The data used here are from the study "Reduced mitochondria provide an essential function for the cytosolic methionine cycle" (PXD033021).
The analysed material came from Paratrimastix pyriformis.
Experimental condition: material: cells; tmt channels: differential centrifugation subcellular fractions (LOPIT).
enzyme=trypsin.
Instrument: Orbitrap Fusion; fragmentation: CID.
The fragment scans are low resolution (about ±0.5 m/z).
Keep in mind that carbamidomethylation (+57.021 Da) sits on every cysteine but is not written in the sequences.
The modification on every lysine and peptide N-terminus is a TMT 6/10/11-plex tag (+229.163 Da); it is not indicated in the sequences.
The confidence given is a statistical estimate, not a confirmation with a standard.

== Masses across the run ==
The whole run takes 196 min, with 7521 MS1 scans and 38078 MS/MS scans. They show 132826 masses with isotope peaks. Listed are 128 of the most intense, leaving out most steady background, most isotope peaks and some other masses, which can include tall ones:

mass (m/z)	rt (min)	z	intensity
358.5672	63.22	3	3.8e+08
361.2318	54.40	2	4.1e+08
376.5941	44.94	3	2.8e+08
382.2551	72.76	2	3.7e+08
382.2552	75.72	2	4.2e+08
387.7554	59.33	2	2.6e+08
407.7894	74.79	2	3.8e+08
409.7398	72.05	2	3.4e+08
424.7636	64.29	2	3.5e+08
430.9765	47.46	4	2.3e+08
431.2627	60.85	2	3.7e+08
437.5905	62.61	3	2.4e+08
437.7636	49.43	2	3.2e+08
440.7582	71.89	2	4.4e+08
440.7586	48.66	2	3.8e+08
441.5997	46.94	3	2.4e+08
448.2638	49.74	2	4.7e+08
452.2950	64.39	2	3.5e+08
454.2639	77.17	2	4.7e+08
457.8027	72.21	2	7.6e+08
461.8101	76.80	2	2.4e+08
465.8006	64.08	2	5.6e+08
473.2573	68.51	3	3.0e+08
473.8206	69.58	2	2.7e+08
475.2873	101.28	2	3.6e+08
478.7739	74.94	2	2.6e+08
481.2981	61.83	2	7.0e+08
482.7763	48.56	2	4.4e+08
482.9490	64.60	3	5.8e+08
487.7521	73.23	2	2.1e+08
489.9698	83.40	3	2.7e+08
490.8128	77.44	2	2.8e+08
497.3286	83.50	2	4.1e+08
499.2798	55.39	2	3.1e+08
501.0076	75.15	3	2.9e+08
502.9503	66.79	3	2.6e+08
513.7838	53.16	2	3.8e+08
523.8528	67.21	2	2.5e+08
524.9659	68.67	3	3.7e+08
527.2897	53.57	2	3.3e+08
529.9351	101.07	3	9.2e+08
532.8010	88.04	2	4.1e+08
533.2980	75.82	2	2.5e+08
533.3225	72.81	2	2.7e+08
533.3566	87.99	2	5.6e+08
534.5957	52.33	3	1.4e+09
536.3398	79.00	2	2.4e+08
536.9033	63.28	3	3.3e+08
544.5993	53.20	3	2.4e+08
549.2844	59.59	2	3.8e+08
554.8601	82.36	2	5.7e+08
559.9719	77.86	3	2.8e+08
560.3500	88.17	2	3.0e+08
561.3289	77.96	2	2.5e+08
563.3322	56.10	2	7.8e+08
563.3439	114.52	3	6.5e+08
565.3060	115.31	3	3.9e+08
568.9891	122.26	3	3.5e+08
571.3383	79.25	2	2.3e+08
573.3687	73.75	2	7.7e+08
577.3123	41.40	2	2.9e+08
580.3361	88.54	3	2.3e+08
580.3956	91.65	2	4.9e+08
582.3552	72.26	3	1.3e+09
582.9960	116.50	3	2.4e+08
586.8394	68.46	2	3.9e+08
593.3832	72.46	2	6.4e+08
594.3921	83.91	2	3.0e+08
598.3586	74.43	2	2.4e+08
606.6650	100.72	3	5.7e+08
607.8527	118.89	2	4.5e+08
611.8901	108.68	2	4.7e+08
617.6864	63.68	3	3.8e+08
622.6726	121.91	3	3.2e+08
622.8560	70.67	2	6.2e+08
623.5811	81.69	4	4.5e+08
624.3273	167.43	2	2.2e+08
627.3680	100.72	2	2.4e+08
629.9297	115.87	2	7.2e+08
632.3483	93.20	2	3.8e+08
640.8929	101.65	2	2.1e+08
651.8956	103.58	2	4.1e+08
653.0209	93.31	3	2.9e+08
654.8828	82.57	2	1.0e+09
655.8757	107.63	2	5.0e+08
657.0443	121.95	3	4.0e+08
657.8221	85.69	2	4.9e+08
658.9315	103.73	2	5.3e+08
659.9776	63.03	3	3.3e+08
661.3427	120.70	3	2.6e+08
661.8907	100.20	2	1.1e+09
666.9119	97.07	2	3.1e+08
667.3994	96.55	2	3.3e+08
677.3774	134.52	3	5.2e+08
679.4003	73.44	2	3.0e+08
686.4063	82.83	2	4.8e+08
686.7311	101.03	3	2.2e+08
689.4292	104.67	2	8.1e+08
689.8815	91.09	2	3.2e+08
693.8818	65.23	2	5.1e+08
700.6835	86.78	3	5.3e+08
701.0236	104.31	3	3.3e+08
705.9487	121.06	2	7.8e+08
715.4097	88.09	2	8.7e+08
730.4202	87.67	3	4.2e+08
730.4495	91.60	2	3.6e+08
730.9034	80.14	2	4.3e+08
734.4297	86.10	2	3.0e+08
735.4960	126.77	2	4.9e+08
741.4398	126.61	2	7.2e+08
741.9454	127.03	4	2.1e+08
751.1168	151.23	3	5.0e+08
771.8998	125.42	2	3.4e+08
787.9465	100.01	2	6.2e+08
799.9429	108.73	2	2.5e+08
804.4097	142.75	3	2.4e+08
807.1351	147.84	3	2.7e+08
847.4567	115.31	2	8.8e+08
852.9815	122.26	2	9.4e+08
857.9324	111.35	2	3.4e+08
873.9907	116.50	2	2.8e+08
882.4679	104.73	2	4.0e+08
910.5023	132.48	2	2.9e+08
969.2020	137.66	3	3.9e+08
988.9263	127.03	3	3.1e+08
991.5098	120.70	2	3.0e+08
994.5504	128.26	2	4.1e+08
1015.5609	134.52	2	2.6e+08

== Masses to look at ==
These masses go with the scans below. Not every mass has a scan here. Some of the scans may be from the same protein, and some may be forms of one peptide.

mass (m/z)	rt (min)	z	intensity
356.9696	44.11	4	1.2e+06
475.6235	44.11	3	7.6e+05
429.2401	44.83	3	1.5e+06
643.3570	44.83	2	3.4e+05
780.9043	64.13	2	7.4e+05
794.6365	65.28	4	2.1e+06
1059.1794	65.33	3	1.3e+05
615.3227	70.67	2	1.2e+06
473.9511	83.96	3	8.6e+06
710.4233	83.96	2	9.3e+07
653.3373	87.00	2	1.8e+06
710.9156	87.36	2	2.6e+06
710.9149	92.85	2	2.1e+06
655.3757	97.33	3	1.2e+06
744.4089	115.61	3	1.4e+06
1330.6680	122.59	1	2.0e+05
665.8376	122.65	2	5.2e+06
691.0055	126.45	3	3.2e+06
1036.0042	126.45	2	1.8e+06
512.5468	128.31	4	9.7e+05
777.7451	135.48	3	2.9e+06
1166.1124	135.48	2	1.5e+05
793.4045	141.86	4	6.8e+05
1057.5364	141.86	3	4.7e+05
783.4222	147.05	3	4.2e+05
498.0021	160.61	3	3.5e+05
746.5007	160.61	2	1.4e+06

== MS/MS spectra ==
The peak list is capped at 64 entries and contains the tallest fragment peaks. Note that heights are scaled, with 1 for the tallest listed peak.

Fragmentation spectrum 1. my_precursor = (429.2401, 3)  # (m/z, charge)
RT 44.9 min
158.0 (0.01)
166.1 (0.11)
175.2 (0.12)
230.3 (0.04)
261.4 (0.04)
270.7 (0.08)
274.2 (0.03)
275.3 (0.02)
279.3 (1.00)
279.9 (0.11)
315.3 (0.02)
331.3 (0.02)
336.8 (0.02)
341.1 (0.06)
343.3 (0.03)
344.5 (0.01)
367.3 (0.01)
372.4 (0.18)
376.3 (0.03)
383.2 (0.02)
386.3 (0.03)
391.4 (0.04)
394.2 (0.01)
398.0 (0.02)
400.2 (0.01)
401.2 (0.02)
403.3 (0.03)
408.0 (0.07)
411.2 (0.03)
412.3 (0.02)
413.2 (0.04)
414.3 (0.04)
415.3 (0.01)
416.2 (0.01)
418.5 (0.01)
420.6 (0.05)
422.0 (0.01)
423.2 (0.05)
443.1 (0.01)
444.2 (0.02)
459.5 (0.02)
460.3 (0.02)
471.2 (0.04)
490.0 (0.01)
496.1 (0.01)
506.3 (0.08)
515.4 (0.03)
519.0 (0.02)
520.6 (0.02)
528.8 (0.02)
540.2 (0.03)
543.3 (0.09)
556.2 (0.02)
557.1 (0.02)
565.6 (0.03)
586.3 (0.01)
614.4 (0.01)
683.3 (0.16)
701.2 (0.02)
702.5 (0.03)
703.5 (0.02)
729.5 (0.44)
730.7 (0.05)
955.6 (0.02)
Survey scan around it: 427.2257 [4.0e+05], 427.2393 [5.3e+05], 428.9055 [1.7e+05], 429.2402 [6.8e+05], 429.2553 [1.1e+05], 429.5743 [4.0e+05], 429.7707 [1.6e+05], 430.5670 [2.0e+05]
Putative peptide: LAEADPERR
Reliability: 0.99
Could also be: n/a
From: Ubiquitinconjugating enzyme subfamily protein (PAPYR_6789, A0ABQ8UK41)
Annotation: 166.1: y2++, 175.2: y1, 279.3: y4++, 331.3: y2, 343.3: b1, 372.4: y6++, 386.3: a2, 414.3: b2, 415.3: b2 iso1, 515.4: a3, 543.3: b3, 614.4: b4, 729.5: b5, 730.7: b5 iso1

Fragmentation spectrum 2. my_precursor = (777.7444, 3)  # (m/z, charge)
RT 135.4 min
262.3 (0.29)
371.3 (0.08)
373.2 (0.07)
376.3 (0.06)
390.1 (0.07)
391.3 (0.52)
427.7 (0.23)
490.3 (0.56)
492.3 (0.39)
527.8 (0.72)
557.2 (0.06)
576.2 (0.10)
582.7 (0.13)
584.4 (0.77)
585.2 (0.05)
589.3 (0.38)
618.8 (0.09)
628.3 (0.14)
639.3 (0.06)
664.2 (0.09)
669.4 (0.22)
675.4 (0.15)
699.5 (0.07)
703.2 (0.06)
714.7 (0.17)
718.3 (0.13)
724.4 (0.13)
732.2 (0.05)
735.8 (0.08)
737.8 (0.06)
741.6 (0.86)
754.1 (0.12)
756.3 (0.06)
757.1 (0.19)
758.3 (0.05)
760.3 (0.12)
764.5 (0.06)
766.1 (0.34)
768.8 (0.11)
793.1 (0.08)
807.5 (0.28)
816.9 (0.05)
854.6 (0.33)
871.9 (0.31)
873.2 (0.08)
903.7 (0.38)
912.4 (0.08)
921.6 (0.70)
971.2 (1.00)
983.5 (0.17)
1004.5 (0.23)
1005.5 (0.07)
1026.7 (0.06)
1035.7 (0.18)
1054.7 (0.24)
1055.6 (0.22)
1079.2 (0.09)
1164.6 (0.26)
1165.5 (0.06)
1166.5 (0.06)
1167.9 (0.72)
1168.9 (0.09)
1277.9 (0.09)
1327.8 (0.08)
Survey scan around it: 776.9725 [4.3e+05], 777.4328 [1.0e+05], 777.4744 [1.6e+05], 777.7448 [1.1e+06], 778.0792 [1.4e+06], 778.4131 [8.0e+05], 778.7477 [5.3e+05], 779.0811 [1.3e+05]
Putative peptide: AGAQALIEAICTQGEVVESR
Reliability: 0.99
Could also be: n/a
From: Ubiquitinconjugating enzyme subfamily protein (PAPYR_6789, A0ABQ8UK41)
Annotation: 262.3: y2, 371.3: b6++, 373.2: y3-H2O, 391.3: y3, 490.3: y4, 557.2: b4, 582.7: y10++, 584.4: b10++, 589.3: y5, 628.3: b5, 639.3: y11++, 718.3: y6, 724.4: b6-NH3, 741.6: b6, 807.5: b14++, 854.6: b7, 871.9: b15++, 903.7: y8, 921.6: b16++, 971.2: b17++, 983.5: b8, 1004.5: y9, 1005.5: y9 iso1, 1035.7: b18++, 1054.7: b9, 1079.2: b19++, 1164.6: y10, 1165.5: y10 iso1, 1167.9: b10, 1168.9: b10 iso1, 1277.9: y11, 1327.8: b11

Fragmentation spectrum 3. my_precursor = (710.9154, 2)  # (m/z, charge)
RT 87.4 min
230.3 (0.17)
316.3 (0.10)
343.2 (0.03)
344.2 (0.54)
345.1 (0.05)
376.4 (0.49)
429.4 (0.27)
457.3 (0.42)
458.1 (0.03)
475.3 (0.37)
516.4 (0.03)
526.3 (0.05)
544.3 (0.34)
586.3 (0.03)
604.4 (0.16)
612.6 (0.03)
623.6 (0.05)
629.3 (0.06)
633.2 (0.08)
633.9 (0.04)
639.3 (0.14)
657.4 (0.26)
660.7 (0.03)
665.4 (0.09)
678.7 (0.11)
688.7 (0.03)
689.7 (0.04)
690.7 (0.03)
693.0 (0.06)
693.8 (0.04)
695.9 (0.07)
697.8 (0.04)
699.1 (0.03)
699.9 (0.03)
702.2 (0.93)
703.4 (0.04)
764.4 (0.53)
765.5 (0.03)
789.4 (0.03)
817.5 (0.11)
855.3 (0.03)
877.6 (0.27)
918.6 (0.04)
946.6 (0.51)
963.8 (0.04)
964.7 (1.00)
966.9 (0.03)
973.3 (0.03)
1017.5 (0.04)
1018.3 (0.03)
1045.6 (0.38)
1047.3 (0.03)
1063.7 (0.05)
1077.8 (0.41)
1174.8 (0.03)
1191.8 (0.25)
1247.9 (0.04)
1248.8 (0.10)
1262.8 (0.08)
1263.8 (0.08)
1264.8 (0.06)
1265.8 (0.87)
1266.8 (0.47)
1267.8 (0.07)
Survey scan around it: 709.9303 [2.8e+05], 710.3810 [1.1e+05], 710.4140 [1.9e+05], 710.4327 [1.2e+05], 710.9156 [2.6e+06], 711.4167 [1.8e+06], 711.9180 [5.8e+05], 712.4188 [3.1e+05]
Putative peptide: NISICQ[Deamidated]VK
Reliability: 0.99
Could also be: n/a
From: Ubiquitinconjugating enzyme subfamily protein (PAPYR_6789, A0ABQ8UK41)
Annotation: 316.3: a1, 344.2: b1, 376.4: y1, 429.4: a2, 457.3: b2, 458.1: b2 iso1, 475.3: y2, 516.4: a3, 526.3: b3-H2O, 544.3: b3, 586.3: y3-H2O, 604.4: y3, 639.3: b4-H2O, 657.4: b4, 702.2: prec-H2O++, 764.4: y4, 765.5: y4 iso1, 817.5: b5, 877.6: y5, 918.6: a6, 946.6: b6, 964.7: y6, 1045.6: b7, 1077.8: y7

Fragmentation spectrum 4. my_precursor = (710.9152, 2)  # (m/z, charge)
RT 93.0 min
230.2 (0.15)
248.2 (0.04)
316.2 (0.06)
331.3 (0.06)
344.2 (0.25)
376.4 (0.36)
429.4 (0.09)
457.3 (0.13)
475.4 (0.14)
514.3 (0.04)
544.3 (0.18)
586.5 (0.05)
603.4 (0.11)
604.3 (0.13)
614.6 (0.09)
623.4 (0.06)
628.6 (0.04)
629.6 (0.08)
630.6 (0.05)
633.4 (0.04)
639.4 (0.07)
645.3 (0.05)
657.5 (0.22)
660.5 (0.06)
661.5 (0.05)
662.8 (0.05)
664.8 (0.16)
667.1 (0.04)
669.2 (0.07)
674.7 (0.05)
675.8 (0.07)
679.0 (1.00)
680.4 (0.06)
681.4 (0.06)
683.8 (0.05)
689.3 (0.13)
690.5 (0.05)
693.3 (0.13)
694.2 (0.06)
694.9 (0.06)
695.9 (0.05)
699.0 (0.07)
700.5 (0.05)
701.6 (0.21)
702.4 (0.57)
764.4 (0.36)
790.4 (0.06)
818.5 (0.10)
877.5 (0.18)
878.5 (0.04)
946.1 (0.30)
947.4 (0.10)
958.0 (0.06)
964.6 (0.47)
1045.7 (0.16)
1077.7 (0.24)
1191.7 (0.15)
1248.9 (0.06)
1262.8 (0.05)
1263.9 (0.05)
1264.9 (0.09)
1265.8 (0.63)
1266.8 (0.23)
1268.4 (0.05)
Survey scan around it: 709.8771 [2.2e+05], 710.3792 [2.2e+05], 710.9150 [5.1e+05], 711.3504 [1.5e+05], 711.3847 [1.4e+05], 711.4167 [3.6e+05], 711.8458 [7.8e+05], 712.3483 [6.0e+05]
The same precursor as scan 3, but 6 min later. The peaks in common include scan 3's b7, y1, y2, y3, y4, y5, y6 and y7.
Putative peptide: NISICQ[Deamidated]VK
Reliability: 0.99
Could also be: n/a
From: Ubiquitinconjugating enzyme subfamily protein (PAPYR_6789, A0ABQ8UK41)
Annotation: 316.2: a1, 344.2: b1, 376.4: y1, 429.4: a2, 457.3: b2, 475.4: y2, 544.3: b3, 586.5: y3-H2O, 604.3: y3, 639.4: b4-H2O, 657.5: b4, 702.4: prec-H2O++, 764.4: y4, 877.5: y5, 878.5: y5 iso1, 964.6: y6, 1045.7: b7, 1077.7: y7

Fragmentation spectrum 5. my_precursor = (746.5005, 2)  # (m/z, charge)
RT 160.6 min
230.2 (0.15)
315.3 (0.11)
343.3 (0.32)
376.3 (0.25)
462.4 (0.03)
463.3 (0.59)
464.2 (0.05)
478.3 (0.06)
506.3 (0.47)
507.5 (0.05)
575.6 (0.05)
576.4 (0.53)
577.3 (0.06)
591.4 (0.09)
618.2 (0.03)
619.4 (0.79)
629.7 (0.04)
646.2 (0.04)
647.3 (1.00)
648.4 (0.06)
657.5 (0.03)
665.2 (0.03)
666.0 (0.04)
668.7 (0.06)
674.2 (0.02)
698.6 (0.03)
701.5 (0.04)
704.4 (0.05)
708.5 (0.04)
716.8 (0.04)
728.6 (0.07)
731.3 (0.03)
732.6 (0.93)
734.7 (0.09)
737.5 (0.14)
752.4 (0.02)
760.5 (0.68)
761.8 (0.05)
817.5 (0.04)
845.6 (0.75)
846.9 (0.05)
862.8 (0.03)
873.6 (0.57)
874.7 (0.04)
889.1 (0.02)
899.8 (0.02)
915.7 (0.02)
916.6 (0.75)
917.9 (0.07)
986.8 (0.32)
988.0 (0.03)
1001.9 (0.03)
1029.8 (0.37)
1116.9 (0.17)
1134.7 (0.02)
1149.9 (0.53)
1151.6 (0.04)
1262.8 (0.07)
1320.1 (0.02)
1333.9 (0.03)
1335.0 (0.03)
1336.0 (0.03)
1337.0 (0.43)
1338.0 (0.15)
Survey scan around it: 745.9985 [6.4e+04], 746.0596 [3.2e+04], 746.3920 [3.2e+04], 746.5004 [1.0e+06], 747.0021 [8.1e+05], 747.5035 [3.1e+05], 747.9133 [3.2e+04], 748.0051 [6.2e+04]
Putative peptide: LYLLLALSK
Reliability: 0.99
Could also be: n/a
From: Ubiquitinconjugating enzyme subfamily protein (PAPYR_6789, A0ABQ8UK41)
Annotation: 315.3: a1, 343.3: b1, 376.3: y1, 463.3: y2, 464.2: y2 iso1, 478.3: a2, 506.3: b2, 575.6: y8++, 576.4: y3, 577.3: y3 iso1, 591.4: a3, 619.4: b3, 647.3: y4, 648.4: y4 iso1, 732.6: b4, 737.5: prec-H2O++, 760.5: y5, 845.6: b5, 873.6: y6, 874.7: y6 iso1, 916.6: b6, 986.8: y7, 1029.8: b7, 1116.9: b8, 1149.9: y8

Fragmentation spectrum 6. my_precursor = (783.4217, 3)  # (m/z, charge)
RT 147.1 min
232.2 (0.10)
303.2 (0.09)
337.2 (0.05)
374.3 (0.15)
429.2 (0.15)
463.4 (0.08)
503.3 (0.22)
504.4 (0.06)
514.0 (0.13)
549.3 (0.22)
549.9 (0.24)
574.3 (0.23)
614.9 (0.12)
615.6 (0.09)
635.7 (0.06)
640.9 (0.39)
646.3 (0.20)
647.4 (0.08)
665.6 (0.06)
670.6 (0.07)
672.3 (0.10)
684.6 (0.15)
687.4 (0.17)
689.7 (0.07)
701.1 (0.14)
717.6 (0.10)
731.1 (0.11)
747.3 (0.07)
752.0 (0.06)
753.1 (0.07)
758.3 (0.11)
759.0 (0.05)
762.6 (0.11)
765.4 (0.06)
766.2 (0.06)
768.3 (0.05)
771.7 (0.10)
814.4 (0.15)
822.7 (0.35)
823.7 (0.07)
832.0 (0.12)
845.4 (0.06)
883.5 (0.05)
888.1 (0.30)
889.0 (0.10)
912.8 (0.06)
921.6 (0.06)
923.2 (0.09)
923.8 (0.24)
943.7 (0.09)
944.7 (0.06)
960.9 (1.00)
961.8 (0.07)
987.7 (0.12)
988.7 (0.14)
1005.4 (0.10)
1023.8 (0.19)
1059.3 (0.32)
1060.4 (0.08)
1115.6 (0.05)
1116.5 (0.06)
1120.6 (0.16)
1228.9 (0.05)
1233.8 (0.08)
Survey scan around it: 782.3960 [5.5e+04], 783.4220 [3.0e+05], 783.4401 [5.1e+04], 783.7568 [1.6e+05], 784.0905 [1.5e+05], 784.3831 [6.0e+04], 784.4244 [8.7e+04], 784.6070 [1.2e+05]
Putative peptide: VGFIPTVTAIDCSAIAEAAGR
Reliability: 0.99
Could also be: n/a
From: Ubiquitinconjugating enzyme subfamily protein (PAPYR_6789, A0ABQ8UK41)
Annotation: 232.2: y2, 303.2: y3, 374.3: y4, 503.3: y5, 504.4: y5 iso1, 574.3: y6, 614.9: b10++, 646.3: b4, 647.4: b4 iso1, 672.3: b11++, 687.4: y7, 758.3: y8, 822.7: b14-H2O++, 845.4: y9, 888.1: b15++, 923.8: b16++, 943.7: b7, 944.7: b7 iso1, 1005.4: y10, 1023.8: b18++, 1059.3: b19++, 1115.6: b9, 1120.6: y11, 1228.9: b10, 1233.8: y12

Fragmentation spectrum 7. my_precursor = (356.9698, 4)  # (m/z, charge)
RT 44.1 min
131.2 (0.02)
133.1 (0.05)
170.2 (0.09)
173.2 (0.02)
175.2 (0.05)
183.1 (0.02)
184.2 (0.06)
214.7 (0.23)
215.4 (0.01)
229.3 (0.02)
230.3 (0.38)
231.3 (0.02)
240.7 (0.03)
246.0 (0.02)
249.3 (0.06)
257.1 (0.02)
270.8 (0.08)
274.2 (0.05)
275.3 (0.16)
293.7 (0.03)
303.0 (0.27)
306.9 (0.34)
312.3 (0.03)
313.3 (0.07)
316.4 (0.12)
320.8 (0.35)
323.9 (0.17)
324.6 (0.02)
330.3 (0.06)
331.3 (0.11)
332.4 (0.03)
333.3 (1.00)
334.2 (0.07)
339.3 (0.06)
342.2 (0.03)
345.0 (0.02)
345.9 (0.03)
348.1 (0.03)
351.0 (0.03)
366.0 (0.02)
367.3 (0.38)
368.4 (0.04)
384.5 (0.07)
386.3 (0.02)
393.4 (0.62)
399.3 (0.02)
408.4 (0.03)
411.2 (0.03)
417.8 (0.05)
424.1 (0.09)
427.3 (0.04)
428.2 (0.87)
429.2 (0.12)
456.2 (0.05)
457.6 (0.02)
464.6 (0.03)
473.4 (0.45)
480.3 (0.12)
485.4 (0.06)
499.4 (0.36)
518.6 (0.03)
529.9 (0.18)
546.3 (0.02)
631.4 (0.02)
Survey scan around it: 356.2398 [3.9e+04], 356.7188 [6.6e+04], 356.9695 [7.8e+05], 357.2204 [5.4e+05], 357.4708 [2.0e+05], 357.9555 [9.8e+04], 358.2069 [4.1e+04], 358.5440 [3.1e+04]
Putative peptide: HLCKPGVR
Reliability: 0.99
Could also be: n/a
From: Ubiquitinconjugating enzyme subfamily protein (PAPYR_6789, A0ABQ8UK41)
Annotation: 175.2: y1, 214.7: y4++, 274.2: y2, 320.8: b3++, 331.3: y3, 333.3: b4+++, 339.3: a1, 367.3: b1, 368.4: b1 iso1, 393.4: y5++, 428.2: y4, 429.2: y4 iso1, 473.4: y6++, 480.3: b2, 499.4: b4++, 529.9: y7++

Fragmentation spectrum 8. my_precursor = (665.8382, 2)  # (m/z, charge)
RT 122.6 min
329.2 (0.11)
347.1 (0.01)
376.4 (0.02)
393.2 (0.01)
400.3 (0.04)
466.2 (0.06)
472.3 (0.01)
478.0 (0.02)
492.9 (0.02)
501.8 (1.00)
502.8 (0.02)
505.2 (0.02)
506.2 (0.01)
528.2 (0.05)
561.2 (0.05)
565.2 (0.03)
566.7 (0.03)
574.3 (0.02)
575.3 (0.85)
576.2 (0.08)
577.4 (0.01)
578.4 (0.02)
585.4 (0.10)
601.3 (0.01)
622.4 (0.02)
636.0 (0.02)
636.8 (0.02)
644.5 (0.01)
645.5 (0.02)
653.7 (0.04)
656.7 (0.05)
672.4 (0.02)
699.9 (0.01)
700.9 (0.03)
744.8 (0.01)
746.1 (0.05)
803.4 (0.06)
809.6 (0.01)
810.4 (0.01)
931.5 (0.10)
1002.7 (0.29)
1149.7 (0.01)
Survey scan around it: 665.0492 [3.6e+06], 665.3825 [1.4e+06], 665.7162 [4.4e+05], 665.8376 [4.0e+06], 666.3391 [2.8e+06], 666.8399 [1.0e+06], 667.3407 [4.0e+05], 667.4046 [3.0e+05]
Putative peptide: NQLSMQAFY
Reliability: 0.99
Could also be: n/a
From: Ubiquitinconjugating enzyme subfamily protein (PAPYR_6789, A0ABQ8UK41)
Annotation: 329.2: y2, 400.3: y3, 528.2: y4, 585.4: b3, 656.7: prec-H2O++, 672.4: b4, 803.4: b5, 931.5: b6, 1002.7: b7

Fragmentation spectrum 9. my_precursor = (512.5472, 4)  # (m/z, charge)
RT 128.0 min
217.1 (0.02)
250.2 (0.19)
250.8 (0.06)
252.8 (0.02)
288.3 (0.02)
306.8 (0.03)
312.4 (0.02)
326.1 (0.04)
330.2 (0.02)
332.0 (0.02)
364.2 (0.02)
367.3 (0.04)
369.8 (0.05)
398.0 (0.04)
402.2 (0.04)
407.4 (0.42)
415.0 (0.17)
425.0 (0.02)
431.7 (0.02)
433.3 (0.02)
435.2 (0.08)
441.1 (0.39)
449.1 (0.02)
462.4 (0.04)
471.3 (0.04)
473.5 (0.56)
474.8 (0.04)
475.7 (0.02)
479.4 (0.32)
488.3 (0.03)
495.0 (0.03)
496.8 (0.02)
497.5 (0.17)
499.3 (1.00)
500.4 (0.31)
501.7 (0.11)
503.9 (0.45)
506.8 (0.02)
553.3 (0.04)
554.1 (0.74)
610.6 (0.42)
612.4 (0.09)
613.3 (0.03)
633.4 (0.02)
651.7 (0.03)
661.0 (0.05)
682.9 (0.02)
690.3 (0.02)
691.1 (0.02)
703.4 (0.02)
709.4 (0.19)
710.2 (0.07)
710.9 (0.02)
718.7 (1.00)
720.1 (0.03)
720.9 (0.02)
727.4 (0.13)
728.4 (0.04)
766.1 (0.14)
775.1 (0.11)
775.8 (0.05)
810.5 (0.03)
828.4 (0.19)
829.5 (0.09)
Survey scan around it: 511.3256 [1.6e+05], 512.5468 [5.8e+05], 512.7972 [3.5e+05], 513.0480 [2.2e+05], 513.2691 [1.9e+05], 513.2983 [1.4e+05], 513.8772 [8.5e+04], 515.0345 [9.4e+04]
Putative peptide: HHFLTQLLTDLPNLR
Reliability: 0.99
Could also be: n/a
From: Ubiquitinconjugating enzyme subfamily protein (PAPYR_6789, A0ABQ8UK41)
Annotation: 250.2: y4++, 288.3: y2, 326.1: b3++, 367.3: b1, 402.2: y3, 407.4: b8+++, 415.0: y7++, 441.1: b9+++, 471.3: y8++, 479.4: b10+++, 497.5: b6++, 499.3: y4, 500.4: y4 iso1, 554.1: b7++, 610.6: b8++, 612.4: y5, 613.3: y5 iso1, 661.0: b9++, 709.4: y6-H2O or b10-H2O++, 718.7: b10++, 727.4: y6, 728.4: y6 iso1, 766.1: b11-H2O++, 775.1: b11++, 828.4: y7, 829.5: y7 iso1

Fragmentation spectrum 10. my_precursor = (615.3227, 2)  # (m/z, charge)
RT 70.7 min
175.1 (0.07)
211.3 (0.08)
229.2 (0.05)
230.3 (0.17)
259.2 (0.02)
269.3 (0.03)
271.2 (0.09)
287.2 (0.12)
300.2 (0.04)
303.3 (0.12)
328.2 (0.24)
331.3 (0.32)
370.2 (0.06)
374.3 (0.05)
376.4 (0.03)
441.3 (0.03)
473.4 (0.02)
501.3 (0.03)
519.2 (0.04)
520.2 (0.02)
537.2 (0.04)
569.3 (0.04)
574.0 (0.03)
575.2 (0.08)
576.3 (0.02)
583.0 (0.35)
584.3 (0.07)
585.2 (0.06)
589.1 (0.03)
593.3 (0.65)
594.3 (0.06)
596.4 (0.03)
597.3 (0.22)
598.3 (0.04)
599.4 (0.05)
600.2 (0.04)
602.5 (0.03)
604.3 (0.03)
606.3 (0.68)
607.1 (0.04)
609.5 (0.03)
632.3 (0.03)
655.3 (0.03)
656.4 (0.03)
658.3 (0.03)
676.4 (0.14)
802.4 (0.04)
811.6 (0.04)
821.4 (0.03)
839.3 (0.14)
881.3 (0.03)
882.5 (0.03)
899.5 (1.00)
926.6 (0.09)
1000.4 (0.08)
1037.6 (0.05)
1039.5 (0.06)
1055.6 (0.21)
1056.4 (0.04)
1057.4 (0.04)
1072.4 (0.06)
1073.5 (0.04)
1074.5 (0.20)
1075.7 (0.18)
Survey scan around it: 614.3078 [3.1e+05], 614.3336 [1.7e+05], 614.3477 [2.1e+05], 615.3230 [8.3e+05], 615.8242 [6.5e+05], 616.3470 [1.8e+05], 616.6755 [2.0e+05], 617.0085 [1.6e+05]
Putative peptide: TPFTYSER
Reliability: 0.99
Could also be: n/a
From: Ubiquitinconjugating enzyme subfamily protein (PAPYR_6789, A0ABQ8UK41)
Annotation: 175.1: y1, 287.2: y2-NH3, 303.3: a1, 328.2: y5++, 331.3: b1, 537.2: y4-NH3, 575.2: b3, 576.3: b3 iso1, 606.3: prec-H2O++, 655.3: y5, 658.3: b4-H2O, 676.4: b4, 802.4: y6, 821.4: b5-H2O, 839.3: b5, 881.3: y7-H2O, 882.5: y7-NH3, 899.5: y7, 926.6: b6, 1037.6: b7-H2O, 1055.6: b7, 1056.4: b7 iso1

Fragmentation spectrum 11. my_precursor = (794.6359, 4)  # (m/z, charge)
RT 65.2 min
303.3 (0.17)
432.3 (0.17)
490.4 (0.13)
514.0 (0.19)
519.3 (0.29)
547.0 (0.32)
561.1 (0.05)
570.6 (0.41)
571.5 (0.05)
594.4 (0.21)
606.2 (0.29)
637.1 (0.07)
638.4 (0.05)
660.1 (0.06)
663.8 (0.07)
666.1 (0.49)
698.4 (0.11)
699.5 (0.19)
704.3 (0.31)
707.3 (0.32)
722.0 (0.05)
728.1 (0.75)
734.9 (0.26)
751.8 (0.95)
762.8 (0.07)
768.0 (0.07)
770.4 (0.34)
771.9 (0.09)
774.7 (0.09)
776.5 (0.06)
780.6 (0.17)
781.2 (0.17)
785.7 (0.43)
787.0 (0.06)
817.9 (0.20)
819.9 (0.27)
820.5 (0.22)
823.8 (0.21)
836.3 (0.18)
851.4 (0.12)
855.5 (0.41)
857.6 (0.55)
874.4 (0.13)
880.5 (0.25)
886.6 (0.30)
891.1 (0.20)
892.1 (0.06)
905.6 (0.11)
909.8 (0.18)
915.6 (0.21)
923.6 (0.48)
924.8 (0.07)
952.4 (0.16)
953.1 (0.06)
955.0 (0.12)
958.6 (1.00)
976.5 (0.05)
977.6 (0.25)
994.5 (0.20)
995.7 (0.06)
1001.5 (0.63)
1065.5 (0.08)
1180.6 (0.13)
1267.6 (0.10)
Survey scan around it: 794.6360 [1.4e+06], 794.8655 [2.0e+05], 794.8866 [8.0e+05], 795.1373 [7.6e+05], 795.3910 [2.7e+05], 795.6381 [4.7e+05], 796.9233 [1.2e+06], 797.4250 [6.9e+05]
Putative peptide: HGHPAAEGPATAAAAVAAQSDAASETSSEGAR
Reliability: 0.99
Could also be: n/a
From: Ubiquitinconjugating enzyme subfamily protein (PAPYR_6789, A0ABQ8UK41)
Annotation: 303.3: y3, 432.3: y4, 519.3: y5, 547.0: b16+++, 561.1: b3, 570.6: b17+++, 594.4: b18+++, 606.2: y6, 637.1: b19+++, 663.8: b12++, 666.1: b20+++, 699.5: b13++, 704.3: b21+++, 707.3: y7, 728.1: b22+++, 734.9: b14++, 751.8: b23+++, 770.4: b15++, 819.9: b16++, 823.8: b25+++, 836.3: y8, 855.5: b17++, 857.6: b26+++, 886.6: b27+++, 891.1: b18++, 915.6: b28+++, 923.6: y9, 955.0: b19++, 976.5: y10-H2O, 977.6: b30+++ or y10-NH3, 994.5: y10, 1001.5: b31+++, 1180.6: y12, 1267.6: y13

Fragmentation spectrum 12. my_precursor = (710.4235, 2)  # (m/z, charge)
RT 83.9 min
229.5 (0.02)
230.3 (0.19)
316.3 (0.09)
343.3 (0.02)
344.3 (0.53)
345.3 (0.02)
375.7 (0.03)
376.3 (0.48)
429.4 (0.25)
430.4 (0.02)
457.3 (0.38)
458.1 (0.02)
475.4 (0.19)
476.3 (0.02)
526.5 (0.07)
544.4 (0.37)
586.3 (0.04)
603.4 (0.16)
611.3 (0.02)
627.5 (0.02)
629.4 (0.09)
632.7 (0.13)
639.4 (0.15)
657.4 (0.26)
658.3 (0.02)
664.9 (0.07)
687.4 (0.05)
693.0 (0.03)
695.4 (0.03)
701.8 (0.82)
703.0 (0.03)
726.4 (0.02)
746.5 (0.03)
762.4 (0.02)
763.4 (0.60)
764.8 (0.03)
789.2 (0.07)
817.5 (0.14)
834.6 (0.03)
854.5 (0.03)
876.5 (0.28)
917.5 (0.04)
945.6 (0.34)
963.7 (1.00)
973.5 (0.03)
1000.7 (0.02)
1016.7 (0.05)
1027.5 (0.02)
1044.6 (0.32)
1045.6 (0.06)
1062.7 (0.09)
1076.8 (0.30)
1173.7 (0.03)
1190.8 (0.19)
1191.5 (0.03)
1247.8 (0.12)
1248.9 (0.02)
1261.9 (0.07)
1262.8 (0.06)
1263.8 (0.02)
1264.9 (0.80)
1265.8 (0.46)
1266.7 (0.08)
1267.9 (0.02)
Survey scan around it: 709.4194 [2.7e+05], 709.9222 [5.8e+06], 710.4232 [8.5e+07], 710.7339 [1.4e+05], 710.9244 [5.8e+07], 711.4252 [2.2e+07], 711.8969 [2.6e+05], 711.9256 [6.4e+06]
Compared with scan 4, this peptide measures about 0.98 Da lighter. The peaks in common include scan 4's b1, b2, b3, b4, y1 and y2.
Putative peptide: NISICQVK
Reliability: 0.99
Could also be: n/a
From: Ubiquitinconjugating enzyme subfamily protein (PAPYR_6789, A0ABQ8UK41)
Annotation: 316.3: a1, 344.3: b1, 376.3: y1, 429.4: a2, 457.3: b2, 458.1: b2 iso1, 475.4: y2, 476.3: y2 iso1, 526.5: b3-H2O, 544.4: b3, 603.4: y3, 639.4: b4-H2O, 657.4: b4, 658.3: b4 iso1, 701.8: prec-H2O++, 746.5: y4-NH3, 763.4: y4, 817.5: b5, 876.5: y5, 917.5: a6, 945.6: b6, 963.7: y6, 1016.7: a7, 1044.6: b7, 1045.6: b7 iso1, 1076.8: y7

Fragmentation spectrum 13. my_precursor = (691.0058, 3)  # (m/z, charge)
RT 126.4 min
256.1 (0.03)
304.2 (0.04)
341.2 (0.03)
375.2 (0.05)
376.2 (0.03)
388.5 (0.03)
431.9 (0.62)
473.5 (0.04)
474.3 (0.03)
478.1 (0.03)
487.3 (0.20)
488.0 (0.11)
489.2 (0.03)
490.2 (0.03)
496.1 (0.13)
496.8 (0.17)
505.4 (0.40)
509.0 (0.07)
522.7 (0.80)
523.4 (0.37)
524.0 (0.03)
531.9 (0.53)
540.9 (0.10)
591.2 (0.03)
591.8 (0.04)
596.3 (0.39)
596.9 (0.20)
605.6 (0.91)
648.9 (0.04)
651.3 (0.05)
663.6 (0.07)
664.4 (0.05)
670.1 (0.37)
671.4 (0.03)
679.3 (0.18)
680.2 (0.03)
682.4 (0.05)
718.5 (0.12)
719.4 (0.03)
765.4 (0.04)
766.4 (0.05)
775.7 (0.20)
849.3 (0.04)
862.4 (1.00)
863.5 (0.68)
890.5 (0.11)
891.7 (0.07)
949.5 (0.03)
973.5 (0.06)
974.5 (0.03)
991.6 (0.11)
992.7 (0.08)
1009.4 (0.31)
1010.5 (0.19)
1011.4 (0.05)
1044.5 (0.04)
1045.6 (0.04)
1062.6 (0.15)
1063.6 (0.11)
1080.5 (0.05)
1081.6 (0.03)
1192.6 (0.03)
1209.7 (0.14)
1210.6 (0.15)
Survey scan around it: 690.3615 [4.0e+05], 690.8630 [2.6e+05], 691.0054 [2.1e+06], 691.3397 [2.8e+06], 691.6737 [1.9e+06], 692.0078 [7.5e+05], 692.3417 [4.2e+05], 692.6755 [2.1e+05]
Putative peptide: FLDLGDTAM[Oxidation]PNEFAER
Reliability: 0.99
Could also be: n/a
From: Ubiquitinconjugating enzyme subfamily protein (PAPYR_6789, A0ABQ8UK41)
Annotation: 304.2: y2, 375.2: y3, 431.9: y7++, 505.4: y8++, 522.7: b8-H2O++ or y4, 531.9: b8++, 540.9: y9++, 596.3: b9-H2O++, 605.6: b9++ or b3, 648.9: y11++, 651.3: y5, 718.5: b4, 719.4: b4 iso1, 765.4: y6, 775.7: b12++ or b5, 862.4: y7, 863.5: y7 iso1, 890.5: b6, 973.5: b7-H2O, 974.5: b7-H2O iso1, 991.6: b7, 992.7: b7 iso1, 1009.4: y8, 1010.5: y8 iso1, 1062.6: b8, 1063.6: b8 iso1, 1080.5: y9, 1081.6: y9 iso1, 1209.7: b9

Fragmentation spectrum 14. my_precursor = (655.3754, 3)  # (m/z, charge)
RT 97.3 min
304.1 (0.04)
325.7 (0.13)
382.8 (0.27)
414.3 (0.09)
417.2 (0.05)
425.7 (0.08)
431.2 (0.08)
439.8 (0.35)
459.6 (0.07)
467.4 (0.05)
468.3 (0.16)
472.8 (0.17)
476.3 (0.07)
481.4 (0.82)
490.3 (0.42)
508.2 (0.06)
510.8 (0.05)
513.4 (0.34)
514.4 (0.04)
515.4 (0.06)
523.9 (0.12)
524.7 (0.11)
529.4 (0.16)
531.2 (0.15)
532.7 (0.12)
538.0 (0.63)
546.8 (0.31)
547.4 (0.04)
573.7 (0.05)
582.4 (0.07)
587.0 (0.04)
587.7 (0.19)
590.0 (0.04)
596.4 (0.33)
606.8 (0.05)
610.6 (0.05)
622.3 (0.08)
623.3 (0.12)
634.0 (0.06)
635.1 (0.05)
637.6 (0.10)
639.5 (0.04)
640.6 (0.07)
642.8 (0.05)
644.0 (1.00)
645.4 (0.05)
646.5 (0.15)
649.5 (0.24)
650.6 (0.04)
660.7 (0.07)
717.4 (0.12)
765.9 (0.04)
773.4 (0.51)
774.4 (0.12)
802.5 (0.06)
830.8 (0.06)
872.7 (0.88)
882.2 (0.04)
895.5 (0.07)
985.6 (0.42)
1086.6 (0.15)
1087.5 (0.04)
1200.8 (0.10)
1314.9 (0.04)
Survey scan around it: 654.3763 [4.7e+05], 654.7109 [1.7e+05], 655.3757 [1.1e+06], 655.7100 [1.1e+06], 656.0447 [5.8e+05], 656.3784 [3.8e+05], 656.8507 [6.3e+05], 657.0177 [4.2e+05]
Putative peptide: ALVHNNTLVELNLER
Reliability: 0.99
Could also be: n/a
From: Ubiquitinconjugating enzyme subfamily protein (PAPYR_6789, A0ABQ8UK41)
Annotation: 304.1: y2, 325.7: b4++, 382.8: b5++, 414.3: b2, 417.2: y3, 439.8: b6++, 481.4: b7-H2O++, 490.3: b7++, 513.4: b3, 514.4: b3 iso1, 531.2: y4, 538.0: b8-H2O++, 546.8: b8++, 587.7: b9-H2O++ or b9-NH3++, 596.4: b9++, 622.3: a4, 717.4: b11++ or y12-H2O++, 773.4: y6, 895.5: b14++, 985.6: y8, 1086.6: y9, 1087.5: y9 iso1, 1200.8: y10

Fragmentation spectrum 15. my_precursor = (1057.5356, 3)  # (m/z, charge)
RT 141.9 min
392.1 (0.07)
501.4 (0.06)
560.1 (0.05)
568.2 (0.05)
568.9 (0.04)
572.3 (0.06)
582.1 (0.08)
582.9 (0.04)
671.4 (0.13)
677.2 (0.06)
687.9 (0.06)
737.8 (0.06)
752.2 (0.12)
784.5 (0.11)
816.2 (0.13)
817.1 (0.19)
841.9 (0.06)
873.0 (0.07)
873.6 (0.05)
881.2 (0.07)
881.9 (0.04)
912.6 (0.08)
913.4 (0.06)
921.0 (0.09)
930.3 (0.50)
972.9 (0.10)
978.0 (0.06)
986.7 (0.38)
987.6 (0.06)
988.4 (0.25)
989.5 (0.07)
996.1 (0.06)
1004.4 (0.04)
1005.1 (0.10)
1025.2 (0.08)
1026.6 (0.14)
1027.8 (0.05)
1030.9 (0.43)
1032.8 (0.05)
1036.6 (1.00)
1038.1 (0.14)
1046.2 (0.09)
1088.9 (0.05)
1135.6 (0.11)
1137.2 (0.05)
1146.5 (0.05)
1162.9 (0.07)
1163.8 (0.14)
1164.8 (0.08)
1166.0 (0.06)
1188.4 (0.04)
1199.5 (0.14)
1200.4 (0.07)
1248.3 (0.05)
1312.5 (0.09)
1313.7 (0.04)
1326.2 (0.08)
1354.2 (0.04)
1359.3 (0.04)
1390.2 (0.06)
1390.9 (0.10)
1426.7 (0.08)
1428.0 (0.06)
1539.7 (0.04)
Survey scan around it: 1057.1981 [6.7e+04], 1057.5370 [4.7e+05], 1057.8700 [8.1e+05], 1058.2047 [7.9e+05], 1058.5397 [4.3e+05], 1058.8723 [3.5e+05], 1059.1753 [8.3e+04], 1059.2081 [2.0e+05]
Putative peptide: SIAAVLGANHPLEELNLFGNGM[Oxidation]GVEGCR
Reliability: 0.99
Could also be: n/a
From: Ubiquitinconjugating enzyme subfamily protein (PAPYR_6789, A0ABQ8UK41)
Annotation: 392.1: y3, 501.4: b3, 572.3: b4, 671.4: b5, 677.2: y6, 752.2: b13++, 784.5: b6, 873.0: b15++, 912.6: b8, 913.4: b8 iso1, 921.0: b16-H2O++, 930.3: b16++, 986.7: b17++, 1026.6: b9, 1135.6: a10, 1163.8: b10, 1164.8: b10 iso1, 1199.5: y11, 1200.4: y11 iso1, 1312.5: y12, 1390.2: b25++, 1426.7: y13, 1539.7: y14

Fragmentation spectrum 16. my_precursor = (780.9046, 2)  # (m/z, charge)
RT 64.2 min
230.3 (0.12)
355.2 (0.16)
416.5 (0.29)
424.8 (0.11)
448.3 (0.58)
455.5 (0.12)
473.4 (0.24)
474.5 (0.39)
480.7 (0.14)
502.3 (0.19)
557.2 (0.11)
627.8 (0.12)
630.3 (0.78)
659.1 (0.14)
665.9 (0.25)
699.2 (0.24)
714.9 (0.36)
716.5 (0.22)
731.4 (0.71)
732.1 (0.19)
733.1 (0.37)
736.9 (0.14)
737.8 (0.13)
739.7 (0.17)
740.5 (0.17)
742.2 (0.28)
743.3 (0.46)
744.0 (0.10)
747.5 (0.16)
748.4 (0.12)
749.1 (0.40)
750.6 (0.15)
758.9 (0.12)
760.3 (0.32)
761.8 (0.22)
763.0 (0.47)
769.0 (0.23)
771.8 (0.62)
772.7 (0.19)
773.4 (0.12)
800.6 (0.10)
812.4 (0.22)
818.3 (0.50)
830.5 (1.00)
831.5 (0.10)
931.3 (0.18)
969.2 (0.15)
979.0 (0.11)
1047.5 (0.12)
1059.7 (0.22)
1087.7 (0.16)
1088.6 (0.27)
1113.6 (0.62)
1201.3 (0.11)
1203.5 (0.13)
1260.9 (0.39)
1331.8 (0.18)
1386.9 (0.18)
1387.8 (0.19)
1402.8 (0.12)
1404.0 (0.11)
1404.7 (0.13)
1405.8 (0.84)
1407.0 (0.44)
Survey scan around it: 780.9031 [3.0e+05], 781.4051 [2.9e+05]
Putative peptide: AGGSQLSPGEAMAR
Reliability: 0.99
Could also be: n/a
From: Ubiquitinconjugating enzyme subfamily protein (PAPYR_6789, A0ABQ8UK41)
Annotation: 448.3: y4, 502.3: b4, 630.3: b5, 731.4: y7, 743.3: b6, 771.8: prec-H2O++, 812.4: b7-H2O, 818.3: y8, 830.5: b7, 831.5: b7 iso1, 1059.7: y10, 1113.6: b10, 1203.5: y12

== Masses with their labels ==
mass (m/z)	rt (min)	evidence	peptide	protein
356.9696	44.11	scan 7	HLCKPGVR	Ubiquitinconjugating enzyme subfamily protein (A0ABQ8UK41)
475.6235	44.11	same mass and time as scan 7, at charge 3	HLCKPGVR	Ubiquitinconjugating enzyme subfamily protein (A0ABQ8UK41)
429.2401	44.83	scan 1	LAEADPERR	Ubiquitinconjugating enzyme subfamily protein (A0ABQ8UK41)
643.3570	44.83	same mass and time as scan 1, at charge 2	LAEADPERR	Ubiquitinconjugating enzyme subfamily protein (A0ABQ8UK41)
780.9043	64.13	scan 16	AGGSQLSPGEAMAR	Ubiquitinconjugating enzyme subfamily protein (A0ABQ8UK41)
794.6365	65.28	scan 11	HGHPAAEGPATAAAAVAAQSDAASETSSEGAR	Ubiquitinconjugating enzyme subfamily protein (A0ABQ8UK41)
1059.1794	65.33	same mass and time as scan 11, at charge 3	HGHPAAEGPATAAAAVAAQSDAASETSSEGAR	Ubiquitinconjugating enzyme subfamily protein (A0ABQ8UK41)
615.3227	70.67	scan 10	TPFTYSER	Ubiquitinconjugating enzyme subfamily protein (A0ABQ8UK41)
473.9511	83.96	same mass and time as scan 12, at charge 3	NISICQVK	Ubiquitinconjugating enzyme subfamily protein (A0ABQ8UK41)
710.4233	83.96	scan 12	NISICQVK	Ubiquitinconjugating enzyme subfamily protein (A0ABQ8UK41)
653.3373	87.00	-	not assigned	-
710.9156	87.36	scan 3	NISICQ[Deamidated]VK	Ubiquitinconjugating enzyme subfamily protein (A0ABQ8UK41)
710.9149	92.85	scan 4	NISICQ[Deamidated]VK	Ubiquitinconjugating enzyme subfamily protein (A0ABQ8UK41)
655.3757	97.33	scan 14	ALVHNNTLVELNLER	Ubiquitinconjugating enzyme subfamily protein (A0ABQ8UK41)
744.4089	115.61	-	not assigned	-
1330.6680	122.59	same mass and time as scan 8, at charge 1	NQLSMQAFY	Ubiquitinconjugating enzyme subfamily protein (A0ABQ8UK41)
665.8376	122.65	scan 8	NQLSMQAFY	Ubiquitinconjugating enzyme subfamily protein (A0ABQ8UK41)
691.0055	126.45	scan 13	FLDLGDTAM[Oxidation]PNEFAER	Ubiquitinconjugating enzyme subfamily protein (A0ABQ8UK41)
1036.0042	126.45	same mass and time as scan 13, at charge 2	FLDLGDTAM[Oxidation]PNEFAER	Ubiquitinconjugating enzyme subfamily protein (A0ABQ8UK41)
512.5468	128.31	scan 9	HHFLTQLLTDLPNLR	Ubiquitinconjugating enzyme subfamily protein (A0ABQ8UK41)
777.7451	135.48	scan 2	AGAQALIEAICTQGEVVESR	Ubiquitinconjugating enzyme subfamily protein (A0ABQ8UK41)
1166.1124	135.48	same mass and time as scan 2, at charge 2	AGAQALIEAICTQGEVVESR	Ubiquitinconjugating enzyme subfamily protein (A0ABQ8UK41)
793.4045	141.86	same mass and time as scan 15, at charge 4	SIAAVLGANHPLEELNLFGNGM[Oxidation]GVEGCR	Ubiquitinconjugating enzyme subfamily protein (A0ABQ8UK41)
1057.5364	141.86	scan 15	SIAAVLGANHPLEELNLFGNGM[Oxidation]GVEGCR	Ubiquitinconjugating enzyme subfamily protein (A0ABQ8UK41)
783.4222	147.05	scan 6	VGFIPTVTAIDCSAIAEAAGR	Ubiquitinconjugating enzyme subfamily protein (A0ABQ8UK41)
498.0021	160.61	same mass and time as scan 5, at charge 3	LYLLLALSK	Ubiquitinconjugating enzyme subfamily protein (A0ABQ8UK41)
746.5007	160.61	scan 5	LYLLLALSK	Ubiquitinconjugating enzyme subfamily protein (A0ABQ8UK41)

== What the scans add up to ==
- Scans 1, 2, 3, 4, 5, 6, 7, 8, 9, 10, 11, 12, 13, 14, 15 and 16: 14 peptides of Ubiquitinconjugating enzyme subfamily protein (PAPYR_6789, A0ABQ8UK41). These scans cover residues 726-734, 754-768, 906-940, 956-963, 976-991, 995-1026, 1160-1187, 1240-1291, 1335-1343 and 1375-1382 of its 1479 residues.